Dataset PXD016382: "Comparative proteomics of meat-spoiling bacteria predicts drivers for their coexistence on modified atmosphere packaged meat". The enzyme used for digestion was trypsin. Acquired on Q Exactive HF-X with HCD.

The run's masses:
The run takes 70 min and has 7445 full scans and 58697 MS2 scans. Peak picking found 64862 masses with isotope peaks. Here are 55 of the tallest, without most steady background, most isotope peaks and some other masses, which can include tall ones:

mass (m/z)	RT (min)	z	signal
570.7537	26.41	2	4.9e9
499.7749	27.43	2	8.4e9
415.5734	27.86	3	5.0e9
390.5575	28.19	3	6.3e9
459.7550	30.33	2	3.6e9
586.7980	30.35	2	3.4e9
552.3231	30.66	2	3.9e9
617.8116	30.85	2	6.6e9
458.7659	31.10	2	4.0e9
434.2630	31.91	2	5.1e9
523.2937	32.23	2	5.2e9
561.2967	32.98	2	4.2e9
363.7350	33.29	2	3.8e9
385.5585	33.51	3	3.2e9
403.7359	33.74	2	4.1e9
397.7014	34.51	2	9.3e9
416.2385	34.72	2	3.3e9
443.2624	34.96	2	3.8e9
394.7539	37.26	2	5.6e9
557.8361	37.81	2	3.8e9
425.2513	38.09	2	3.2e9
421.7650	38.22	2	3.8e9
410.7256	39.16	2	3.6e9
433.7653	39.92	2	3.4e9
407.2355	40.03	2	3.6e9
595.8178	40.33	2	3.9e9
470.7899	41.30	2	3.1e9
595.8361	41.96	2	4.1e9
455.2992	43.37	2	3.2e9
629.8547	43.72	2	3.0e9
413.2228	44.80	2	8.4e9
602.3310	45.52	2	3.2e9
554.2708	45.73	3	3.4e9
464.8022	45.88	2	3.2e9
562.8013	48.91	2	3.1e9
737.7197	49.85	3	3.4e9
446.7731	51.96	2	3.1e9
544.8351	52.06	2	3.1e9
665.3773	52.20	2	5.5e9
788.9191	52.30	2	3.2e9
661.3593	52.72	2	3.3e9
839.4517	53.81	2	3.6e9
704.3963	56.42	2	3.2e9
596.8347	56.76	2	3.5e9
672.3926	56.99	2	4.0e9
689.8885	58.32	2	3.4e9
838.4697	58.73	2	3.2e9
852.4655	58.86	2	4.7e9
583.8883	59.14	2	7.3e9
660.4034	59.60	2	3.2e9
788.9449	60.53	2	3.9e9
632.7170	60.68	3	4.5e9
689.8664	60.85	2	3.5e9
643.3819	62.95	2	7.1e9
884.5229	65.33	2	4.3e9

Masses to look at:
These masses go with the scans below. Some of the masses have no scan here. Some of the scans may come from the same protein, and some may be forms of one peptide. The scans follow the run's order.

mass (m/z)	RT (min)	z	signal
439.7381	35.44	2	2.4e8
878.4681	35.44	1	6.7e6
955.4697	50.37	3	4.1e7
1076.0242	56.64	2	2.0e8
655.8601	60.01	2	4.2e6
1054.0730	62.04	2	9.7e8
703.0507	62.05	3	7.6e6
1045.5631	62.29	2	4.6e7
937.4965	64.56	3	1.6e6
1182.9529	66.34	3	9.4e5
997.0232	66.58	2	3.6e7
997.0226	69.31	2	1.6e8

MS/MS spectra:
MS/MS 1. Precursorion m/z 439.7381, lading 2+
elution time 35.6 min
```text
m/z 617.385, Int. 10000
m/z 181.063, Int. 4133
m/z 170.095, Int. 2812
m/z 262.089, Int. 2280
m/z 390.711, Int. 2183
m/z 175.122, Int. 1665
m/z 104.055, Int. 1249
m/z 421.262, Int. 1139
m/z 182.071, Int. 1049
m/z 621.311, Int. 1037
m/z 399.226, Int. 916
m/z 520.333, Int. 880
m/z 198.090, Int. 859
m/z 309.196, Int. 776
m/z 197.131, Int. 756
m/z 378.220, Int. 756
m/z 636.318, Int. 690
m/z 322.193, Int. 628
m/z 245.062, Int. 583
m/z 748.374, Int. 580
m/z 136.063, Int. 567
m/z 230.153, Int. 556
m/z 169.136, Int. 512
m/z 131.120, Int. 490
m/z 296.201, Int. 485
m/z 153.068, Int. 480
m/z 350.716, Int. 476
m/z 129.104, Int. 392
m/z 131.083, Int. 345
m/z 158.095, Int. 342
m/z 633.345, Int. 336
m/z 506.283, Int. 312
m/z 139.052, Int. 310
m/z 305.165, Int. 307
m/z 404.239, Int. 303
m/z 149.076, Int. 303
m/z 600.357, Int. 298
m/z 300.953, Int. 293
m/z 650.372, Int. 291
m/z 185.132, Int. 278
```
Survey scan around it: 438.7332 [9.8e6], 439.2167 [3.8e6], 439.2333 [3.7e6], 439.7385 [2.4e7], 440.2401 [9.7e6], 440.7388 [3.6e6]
Best hit: NM[+15.9949]PVVFR
Estimated confidence: confident, 99%
From: Alpha-ketoacid dehydrogenase subunit beta (pdhB, A0A1D2LSI4)
Fragment ions:
  104.055 imm(M)
  158.095 y1-NH3
  169.136 int(PV-CO)
  175.122 y1
  197.131 int(PV)
  198.090 b2-CH4SO
  245.062 b2-NH3
  262.089 b2
  296.201 int(PVV)
  305.165 y2-NH3
  309.196 y5²⁺
  322.193 y2
  404.239 y3-NH3
  421.262 y3
  520.333 y4
  600.357 y5-NH3
  617.385 y5

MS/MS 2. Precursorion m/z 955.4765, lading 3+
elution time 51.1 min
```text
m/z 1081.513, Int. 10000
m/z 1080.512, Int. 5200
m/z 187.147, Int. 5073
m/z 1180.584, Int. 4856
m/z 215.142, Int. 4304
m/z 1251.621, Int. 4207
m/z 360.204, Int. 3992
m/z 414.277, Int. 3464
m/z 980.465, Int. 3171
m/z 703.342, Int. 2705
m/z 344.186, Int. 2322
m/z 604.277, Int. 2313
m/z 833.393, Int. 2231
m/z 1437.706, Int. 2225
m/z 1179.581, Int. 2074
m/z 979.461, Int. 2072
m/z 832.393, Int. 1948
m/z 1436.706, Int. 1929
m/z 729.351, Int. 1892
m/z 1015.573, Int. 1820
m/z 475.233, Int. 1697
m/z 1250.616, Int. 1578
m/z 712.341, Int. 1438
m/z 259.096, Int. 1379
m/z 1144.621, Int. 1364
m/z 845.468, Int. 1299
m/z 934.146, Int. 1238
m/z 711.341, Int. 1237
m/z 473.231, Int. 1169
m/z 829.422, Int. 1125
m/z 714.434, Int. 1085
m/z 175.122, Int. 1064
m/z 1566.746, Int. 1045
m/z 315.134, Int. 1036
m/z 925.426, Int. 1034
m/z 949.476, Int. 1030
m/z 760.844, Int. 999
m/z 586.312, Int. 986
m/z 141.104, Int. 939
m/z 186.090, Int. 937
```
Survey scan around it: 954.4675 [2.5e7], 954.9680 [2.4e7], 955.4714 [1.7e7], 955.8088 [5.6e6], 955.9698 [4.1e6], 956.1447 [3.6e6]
Best hit: APFGGGVHTPEM[+15.9949]HADSLEGLMAQTPGLK
Estimated confidence: possible, 60%
From: Alpha-ketoacid dehydrogenase subunit beta (pdhB, A0A1D2LSI4), if the peptide is right
Fragment ions:
  141.104 a2
  414.277 y4
  586.312 b7
  760.844 b15²⁺
  845.468 y8
  925.426 b18²⁺
  934.146 p-CH4SO³⁺
  949.476 p-H2O³⁺
  1015.573 y10
  1144.621 y11
  1180.584 y22-H2O²⁺
Another precursor seems to contribute: TLEEGQAVTFEVEDGQR/2 at m/z 954.47, with y1 175.122, b2 215.142, b3 344.186, y3 360.204, b4 473.231, y4 475.233, y5 604.277, b7 729.351, y7 832.393, y8 979.461, y9 1080.512, y10 1179.581, y11 1250.616

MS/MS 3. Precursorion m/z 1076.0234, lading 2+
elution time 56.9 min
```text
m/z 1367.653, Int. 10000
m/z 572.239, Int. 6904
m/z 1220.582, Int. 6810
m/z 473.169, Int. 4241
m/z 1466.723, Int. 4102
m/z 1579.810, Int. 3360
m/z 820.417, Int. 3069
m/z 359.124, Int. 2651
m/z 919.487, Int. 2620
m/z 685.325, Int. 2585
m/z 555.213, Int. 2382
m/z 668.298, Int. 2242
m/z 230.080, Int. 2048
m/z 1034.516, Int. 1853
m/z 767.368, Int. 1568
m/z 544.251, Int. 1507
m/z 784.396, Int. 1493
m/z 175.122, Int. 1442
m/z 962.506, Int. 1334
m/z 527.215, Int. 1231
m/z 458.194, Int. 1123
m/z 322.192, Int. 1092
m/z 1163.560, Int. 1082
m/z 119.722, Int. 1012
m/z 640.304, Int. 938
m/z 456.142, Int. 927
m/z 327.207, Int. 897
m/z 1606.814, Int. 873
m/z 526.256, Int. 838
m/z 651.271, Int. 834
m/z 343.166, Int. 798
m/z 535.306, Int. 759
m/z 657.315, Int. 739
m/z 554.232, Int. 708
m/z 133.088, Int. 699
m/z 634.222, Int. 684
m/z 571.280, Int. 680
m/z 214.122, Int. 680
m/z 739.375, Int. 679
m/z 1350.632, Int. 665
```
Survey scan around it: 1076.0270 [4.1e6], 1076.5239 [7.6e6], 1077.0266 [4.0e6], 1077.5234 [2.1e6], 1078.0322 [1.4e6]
Best hit: NDENVLVFGEDVGNNGGVFR
Estimated confidence: confident, 99%
From: Alpha-ketoacid dehydrogenase subunit beta (pdhB, A0A1D2LSI4)
Fragment ions:
  175.122 y1
  214.122 int(NV)
  230.080 b2
  322.192 y2
  327.207 int(NVL)
  343.166 int(ENV)
  359.124 b3
  456.142 b4-NH3
  458.194 int(DENV)
  473.169 b4
  535.306 y5
  554.232 b5-H2O
  555.213 b5-NH3
  572.239 b5
  668.298 b6-NH3
  685.325 b6
  767.368 b7-NH3
  784.396 b7
  820.417 y8
  919.487 y9
  1034.516 y10
  1163.560 y11
  1220.582 y12
  1350.632 y13-NH3
  1367.653 y13
  1466.723 y14
  1579.810 y15

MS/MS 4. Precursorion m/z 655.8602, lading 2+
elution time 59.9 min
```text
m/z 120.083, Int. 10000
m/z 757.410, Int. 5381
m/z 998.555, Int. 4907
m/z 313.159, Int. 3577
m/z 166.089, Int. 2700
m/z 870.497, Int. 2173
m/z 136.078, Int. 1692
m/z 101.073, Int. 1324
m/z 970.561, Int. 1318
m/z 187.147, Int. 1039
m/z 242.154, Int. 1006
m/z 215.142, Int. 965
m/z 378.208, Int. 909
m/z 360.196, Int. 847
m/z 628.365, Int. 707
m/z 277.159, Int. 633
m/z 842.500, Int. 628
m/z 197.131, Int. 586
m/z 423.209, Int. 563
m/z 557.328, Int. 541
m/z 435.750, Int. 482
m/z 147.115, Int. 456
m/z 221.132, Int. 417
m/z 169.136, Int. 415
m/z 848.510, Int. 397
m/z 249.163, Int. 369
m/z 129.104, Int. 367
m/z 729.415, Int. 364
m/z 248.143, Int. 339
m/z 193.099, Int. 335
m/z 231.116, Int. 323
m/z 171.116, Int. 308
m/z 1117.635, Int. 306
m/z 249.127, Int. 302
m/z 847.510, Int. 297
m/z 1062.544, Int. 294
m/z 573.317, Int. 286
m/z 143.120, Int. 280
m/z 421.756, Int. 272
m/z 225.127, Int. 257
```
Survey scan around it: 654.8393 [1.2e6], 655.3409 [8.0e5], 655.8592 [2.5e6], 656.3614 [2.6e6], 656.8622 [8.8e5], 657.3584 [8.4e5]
Best hit: GFRPVAEIQFF
Estimated confidence: confident, 99%
From: Alpha-ketoacid dehydrogenase subunit beta (pdhB, A0A1D2LSI4)
Fragment ions:
  101.073 imm(Q)
  120.083 imm(F)
  143.120 int(VA-CO)
  166.089 y1
  169.136 int(PV-CO)
  171.116 int(VA)
  197.131 int(PV)
  242.154 int(IQ)
  313.159 y2
  423.209 y3-H2O
  435.750 b8²⁺
  557.328 b5
  573.317 b10²⁺
  628.365 b6
  729.415 a7
  757.410 b7
  842.500 a8
  870.497 b8
  970.561 a9
  998.555 b9

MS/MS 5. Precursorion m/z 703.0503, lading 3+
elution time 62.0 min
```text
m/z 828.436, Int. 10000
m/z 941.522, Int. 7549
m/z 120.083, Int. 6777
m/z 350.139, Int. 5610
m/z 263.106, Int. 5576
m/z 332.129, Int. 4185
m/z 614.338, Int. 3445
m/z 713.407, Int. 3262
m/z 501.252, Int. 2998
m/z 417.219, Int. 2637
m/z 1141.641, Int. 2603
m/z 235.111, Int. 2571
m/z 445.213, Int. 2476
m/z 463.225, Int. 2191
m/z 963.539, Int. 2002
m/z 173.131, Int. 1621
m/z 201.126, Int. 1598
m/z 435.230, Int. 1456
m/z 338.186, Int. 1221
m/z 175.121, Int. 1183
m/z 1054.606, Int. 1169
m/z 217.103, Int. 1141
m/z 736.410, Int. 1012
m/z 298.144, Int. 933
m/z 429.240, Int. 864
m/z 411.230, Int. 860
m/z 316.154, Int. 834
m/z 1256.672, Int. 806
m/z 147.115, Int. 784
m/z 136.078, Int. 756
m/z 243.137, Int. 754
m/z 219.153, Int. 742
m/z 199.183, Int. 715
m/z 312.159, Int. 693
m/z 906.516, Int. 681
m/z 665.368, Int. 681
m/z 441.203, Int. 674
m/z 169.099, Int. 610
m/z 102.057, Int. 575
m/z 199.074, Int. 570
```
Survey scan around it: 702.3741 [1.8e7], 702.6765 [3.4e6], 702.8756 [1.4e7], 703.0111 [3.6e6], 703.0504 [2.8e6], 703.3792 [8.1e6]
Best hit: VFDTPLAESAIGGLANGLAYK
Estimated confidence: probable, 90%
From: Alpha-ketoacid dehydrogenase subunit beta (pdhB, A0A1D2LSI4)
Fragment ions:
  102.057 imm(E)
  120.083 imm(F)
  136.078 imm(Y)
  147.115 y1
  219.153 a2
  411.230 int(PLAE)
  435.230 a4
  445.213 b4-H2O
  463.225 b4
  665.368 y6
  736.410 y7
  906.516 y9
  963.539 y10
Another precursor seems to contribute: FDSLIDVIYYR/2 at m/z 702.37, with y1 175.121, b2 263.106, y2 338.186, b3 350.139, y3 501.252, y4 614.338, y5 713.407, y6 828.436, y7 941.522, y8 1054.606, y9 1141.641, y10 1256.672

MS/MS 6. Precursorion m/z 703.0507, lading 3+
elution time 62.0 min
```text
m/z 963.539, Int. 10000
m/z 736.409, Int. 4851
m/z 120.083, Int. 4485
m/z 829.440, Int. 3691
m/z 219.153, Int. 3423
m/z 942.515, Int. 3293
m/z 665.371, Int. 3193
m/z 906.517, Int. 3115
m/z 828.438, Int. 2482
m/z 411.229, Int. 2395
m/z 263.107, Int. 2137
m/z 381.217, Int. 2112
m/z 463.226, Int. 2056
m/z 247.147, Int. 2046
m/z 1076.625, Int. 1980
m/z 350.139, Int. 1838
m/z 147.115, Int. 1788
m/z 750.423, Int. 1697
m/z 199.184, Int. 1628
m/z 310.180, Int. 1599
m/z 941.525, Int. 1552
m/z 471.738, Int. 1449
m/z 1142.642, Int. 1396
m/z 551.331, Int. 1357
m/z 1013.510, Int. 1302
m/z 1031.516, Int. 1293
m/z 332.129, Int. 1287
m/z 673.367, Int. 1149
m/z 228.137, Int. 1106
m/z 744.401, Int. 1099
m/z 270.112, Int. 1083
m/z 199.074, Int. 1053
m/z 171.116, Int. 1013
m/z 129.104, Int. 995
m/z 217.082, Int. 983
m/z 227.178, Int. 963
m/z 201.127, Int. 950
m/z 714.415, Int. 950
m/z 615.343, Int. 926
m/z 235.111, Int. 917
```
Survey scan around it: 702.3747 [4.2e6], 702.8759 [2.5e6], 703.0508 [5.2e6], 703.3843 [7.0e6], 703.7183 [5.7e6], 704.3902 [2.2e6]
The same precursor as scan 5 and at about the same time. Recurring here: scan 5's b4, y1, y6, y7, y9 and y10.
Best hit: VFDTPLAESAIGGLANGLAYK
Estimated confidence: confident, 99%
From: Alpha-ketoacid dehydrogenase subunit beta (pdhB, A0A1D2LSI4)
Fragment ions:
  120.083 imm(F)
  129.104 y1-H2O
  147.115 y1
  171.116 int(IG)
  219.153 a2
  228.137 int(IGG)
  235.111 int(AY)
  247.147 b2
  263.107 int(FD)
  310.180 y2
  381.217 y3
  411.229 int(PLAE)
  463.226 b4
  551.331 y5
  665.371 y6
  673.367 b6
  736.409 y7
  744.401 b7
  906.517 y9
  963.539 y10
  1013.510 b10-H2O
  1031.516 b10
  1076.625 y11

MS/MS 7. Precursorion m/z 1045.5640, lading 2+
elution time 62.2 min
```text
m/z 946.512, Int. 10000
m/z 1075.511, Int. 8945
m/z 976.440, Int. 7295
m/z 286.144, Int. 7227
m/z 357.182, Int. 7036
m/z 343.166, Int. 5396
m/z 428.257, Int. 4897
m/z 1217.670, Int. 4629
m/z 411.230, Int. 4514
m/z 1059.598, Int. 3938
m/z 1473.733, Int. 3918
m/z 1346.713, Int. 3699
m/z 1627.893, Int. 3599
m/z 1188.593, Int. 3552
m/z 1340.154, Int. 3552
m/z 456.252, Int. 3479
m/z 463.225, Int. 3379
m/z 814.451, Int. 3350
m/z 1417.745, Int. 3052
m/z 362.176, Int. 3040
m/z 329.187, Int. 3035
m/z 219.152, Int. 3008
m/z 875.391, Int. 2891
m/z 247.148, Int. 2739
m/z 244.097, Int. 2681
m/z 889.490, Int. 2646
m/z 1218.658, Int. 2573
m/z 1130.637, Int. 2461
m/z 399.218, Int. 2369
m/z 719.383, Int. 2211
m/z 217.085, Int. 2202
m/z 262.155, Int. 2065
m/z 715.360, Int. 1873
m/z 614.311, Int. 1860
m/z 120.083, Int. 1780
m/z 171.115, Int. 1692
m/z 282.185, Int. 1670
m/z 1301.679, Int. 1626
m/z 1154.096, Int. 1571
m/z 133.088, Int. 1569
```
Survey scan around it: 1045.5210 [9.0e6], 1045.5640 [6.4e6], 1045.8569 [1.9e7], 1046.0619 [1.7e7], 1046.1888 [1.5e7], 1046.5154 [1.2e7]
Against scan 5, this peptide measures about 17.02 Da lighter. The peaks in common include scan 5's b4. Moved by the same mass: that scan's y7 to 719.383, y9 to 889.490, y10 to 946.512.
Best hit: VFDTPLAESAIGGLAN[-17.0265]GLAYK
Estimated confidence: likely, 65%
From: Alpha-ketoacid dehydrogenase subunit beta (pdhB, A0A1D2LSI4), if the peptide is right
Fragment ions:
  120.083 imm(F)
  219.152 a2
  247.148 b2
  282.185 int(PLA)
  329.187 int(SAIG)
  362.176 b3
  411.230 int(PLAE)
  463.225 b4
  719.383 y7
  814.451 y17²⁺
  889.490 y9
  946.512 y10
  1059.598 y11
  1130.637 y12
  1217.670 y13
  1346.713 y14
  1417.745 y15
  1627.893 y17

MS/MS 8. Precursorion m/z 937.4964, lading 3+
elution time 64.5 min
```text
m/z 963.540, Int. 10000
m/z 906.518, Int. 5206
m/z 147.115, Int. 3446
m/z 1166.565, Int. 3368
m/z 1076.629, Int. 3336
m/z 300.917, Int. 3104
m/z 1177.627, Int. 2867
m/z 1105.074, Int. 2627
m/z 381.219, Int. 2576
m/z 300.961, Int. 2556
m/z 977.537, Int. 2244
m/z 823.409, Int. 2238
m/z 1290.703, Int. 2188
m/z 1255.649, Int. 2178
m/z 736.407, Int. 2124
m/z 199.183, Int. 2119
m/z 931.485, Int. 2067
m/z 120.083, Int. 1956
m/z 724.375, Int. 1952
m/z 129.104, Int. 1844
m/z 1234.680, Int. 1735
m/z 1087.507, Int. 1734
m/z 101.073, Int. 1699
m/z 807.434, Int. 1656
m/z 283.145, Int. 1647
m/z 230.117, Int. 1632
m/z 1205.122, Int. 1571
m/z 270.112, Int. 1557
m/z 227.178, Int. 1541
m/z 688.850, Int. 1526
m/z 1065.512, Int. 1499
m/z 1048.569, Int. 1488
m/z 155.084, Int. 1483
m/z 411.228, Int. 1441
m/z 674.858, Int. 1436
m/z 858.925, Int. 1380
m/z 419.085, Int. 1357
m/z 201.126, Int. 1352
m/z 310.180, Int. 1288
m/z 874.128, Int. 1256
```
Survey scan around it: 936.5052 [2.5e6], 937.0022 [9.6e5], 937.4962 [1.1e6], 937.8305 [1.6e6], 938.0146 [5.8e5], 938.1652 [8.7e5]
Compared with scan 6, this peptide measures about 703.34 Da heavier. Shared peaks include scan 6's y1, y2, y3, y7, y9, y10 and y11. Moved by the same mass: scan 6's b4 to 1166.565 (b10 here).
Best hit: EFGVDRVFDTPLAESAIGGLANGLAYK
Estimated confidence: probable, 90%
From: Alpha-ketoacid dehydrogenase subunit beta (pdhB, A0A1D2LSI4)
Fragment ions:
  120.083 imm(F)
  129.104 y1-H2O
  147.115 y1
  310.180 y2
  381.219 y3
  411.228 int(PLAE)
  688.850 b12²⁺
  724.375 b13²⁺
  736.407 y7
  823.409 b15-H2O²⁺
  858.925 b16-H2O²⁺
  906.518 y9
  931.485 p-H2O³⁺
  963.540 y10
  1065.512 b9
  1076.629 y11
  1166.565 b10
Another precursor seems to contribute: VATQNAIEAGLGDIIDFK/2 at m/z 938.01, with y7 807.434, y9 977.537, y11 1177.627, y12 1290.703

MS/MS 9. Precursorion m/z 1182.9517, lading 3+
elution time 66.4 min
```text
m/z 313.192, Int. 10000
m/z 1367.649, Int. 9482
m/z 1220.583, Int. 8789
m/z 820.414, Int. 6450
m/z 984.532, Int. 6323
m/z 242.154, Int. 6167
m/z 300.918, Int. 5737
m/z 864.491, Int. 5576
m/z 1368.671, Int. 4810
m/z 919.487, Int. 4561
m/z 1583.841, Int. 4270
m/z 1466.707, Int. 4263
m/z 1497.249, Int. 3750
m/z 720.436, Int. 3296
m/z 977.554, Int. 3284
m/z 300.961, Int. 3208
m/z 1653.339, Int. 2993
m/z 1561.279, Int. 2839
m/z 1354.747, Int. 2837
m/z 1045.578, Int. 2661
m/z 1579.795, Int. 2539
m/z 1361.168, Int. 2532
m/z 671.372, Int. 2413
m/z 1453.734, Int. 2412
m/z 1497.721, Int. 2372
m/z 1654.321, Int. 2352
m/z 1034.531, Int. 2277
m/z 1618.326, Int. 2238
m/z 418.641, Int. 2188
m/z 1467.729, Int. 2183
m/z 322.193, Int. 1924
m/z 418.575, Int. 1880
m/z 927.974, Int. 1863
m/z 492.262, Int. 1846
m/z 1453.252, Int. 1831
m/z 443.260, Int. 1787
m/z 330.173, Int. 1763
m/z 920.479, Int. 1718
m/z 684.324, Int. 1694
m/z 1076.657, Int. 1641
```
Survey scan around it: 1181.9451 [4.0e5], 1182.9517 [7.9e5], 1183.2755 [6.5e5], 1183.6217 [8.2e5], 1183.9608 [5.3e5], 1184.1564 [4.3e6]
Against scan 3, the neutral mass is about 1395.80 Da heavier. Recurring here: that scan's y2, y8, y9, y10, y12, y13, y14 and y15.
Best hit: IQAITDALATELRNDENVLVFGEDVGNNGGVFR
Estimated confidence: probable, 90%
From: Alpha-ketoacid dehydrogenase subunit beta (pdhB, A0A1D2LSI4)
Fragment ions:
  242.154 b2
  313.192 b3
  322.193 y2
  684.324 y13²⁺
  820.414 y8
  919.487 y9
  984.532 b18²⁺
  1034.531 y10
  1220.583 y12
  1361.168 y25²⁺
  1367.649 y13
  1453.252 y27²⁺
  1466.707 y14
  1497.721 b28-H2O²⁺
  1561.279 y29²⁺
  1579.795 y15
  1653.339 y31²⁺

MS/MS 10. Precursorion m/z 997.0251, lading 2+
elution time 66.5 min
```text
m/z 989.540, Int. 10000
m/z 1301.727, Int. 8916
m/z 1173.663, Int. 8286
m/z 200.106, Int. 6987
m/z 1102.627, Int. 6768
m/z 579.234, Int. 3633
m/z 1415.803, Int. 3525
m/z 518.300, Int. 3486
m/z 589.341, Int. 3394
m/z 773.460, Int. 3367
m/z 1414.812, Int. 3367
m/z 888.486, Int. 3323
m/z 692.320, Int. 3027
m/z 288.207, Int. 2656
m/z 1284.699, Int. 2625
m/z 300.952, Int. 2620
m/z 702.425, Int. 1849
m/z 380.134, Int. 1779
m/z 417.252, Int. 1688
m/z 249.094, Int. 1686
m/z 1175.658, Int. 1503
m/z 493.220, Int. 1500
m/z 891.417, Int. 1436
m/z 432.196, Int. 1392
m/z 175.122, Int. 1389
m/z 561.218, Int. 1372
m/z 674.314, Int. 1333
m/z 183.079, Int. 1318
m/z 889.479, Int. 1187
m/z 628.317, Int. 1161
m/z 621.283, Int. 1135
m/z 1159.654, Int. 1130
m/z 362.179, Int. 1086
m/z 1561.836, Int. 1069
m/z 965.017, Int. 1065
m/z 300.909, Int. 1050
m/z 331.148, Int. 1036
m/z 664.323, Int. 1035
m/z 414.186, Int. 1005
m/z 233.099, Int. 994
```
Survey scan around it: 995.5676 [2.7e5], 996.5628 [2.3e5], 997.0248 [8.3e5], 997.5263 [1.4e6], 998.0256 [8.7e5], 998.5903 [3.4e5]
Best hit: AQMTM[+15.9949]IQAITDALATELR
Estimated confidence: confident, 99%
From: Alpha-ketoacid dehydrogenase subunit beta (pdhB, A0A1D2LSI4)
Fragment ions:
  175.122 y1
  183.079 b2-NH3
  200.106 b2
  233.099 int(MT)
  249.094 int(TM[+15.9949])
  288.207 y2
  331.148 b3
  362.179 int(TM[+15.9949]I)
  380.134 int(MTM[+15.9949])
  414.186 b4-H2O
  417.252 y3
  432.196 b4
  493.220 int(MTM[+15.9949]I)
  518.300 y4
  561.218 b5-H2O
  579.234 b5
  589.341 y5
  628.317 b6-CH4SO
  664.323 a6
  674.314 b6-H2O
  692.320 b6
  702.425 y6
  773.460 y7
  888.486 y8
  891.417 b8
  965.017 p-CH4SO²⁺
  989.540 y9
  1102.627 y10
  1173.663 y11
  1284.699 y12-NH3
  1301.727 y12
  1414.812 y13
  1415.803 y13 M+1
  1561.836 y14

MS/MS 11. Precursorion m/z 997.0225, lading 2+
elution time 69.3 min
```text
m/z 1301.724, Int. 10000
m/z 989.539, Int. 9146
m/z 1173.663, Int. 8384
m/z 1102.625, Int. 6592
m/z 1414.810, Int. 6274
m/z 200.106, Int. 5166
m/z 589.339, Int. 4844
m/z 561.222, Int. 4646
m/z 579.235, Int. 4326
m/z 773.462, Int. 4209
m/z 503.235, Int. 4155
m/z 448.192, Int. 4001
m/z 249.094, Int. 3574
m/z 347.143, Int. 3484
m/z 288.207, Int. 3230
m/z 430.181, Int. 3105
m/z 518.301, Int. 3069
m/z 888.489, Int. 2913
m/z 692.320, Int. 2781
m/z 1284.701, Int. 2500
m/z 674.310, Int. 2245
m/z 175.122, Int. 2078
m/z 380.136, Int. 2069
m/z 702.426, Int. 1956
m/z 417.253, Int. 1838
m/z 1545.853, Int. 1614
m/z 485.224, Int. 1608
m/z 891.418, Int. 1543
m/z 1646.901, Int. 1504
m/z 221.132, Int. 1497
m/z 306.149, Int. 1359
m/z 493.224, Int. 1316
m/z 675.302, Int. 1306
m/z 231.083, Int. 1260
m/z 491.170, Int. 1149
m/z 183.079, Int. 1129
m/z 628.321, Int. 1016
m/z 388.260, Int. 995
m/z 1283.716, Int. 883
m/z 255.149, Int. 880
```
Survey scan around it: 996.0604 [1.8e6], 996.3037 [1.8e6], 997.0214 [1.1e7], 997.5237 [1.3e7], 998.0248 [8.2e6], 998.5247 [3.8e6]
The same precursor as scan 10, but 3 min later. A modification may sit on another residue here, which would move the fragments between the two sites. The peaks in common include scan 10's y6, y7, y8, y9, y10, y11, y12 and y13.
Best hit: AQM[+15.9949]TMIQAITDALATELR
Estimated confidence: confident, 99%
From: Alpha-ketoacid dehydrogenase subunit beta (pdhB, A0A1D2LSI4)
Fragment ions:
  175.122 y1
  183.079 b2-NH3
  200.106 b2
  231.083 int(M[+15.9949]T-H2O)
  249.094 int(M[+15.9949]T)
  288.207 y2
  347.143 b3
  380.136 int(M[+15.9949]TM)
  417.253 y3
  430.181 b4-H2O
  448.192 b4
  493.224 int(M[+15.9949]TMI)
  518.301 y4
  561.222 b5-H2O
  579.235 b5
  589.339 y5
  628.321 b6-CH4SO
  674.310 b6-H2O
  692.320 b6
  702.426 y6
  773.462 y7
  888.489 y8
  891.418 b8
  989.539 y9
  1102.625 y10
  1173.663 y11
  1283.716 y12-H2O
  1284.701 y12-NH3
  1301.724 y12
  1414.810 y13
  1545.853 y14
  1646.901 y15

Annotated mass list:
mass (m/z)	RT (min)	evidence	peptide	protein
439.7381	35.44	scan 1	NM[+15.9949]PVVFR	pdhB
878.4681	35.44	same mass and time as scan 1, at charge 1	NM[+15.9949]PVVFR	pdhB
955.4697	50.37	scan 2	APFGGGVHTPEM[+15.9949]HADSLEGLMAQTPGLK (uncertain)	pdhB, if the peptide is right
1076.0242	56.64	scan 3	NDENVLVFGEDVGNNGGVFR	pdhB
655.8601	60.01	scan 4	GFRPVAEIQFF	pdhB
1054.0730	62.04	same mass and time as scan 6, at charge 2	VFDTPLAESAIGGLANGLAYK	pdhB
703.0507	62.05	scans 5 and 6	VFDTPLAESAIGGLANGLAYK	pdhB
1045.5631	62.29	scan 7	VFDTPLAESAIGGLAN[-17.0265]GLAYK (uncertain)	pdhB, if the peptide is right
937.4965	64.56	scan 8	EFGVDRVFDTPLAESAIGGLANGLAYK	pdhB
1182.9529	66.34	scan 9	IQAITDALATELRNDENVLVFGEDVGNNGGVFR	pdhB
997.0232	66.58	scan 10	AQMTM[+15.9949]IQAITDALATELR	pdhB
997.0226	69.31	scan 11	AQM[+15.9949]TMIQAITDALATELR	pdhB

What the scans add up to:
- Scans 1, 3, 4, 5, 6, 8, 9, 10 and 11: 7 peptides of Alpha-ketoacid dehydrogenase subunit beta (pdhB, A0A1D2LSI4). These scans cover residues 2-39, 47-84 and 110-116 of its 325 residues. Scans 2 and 7 may belong here too.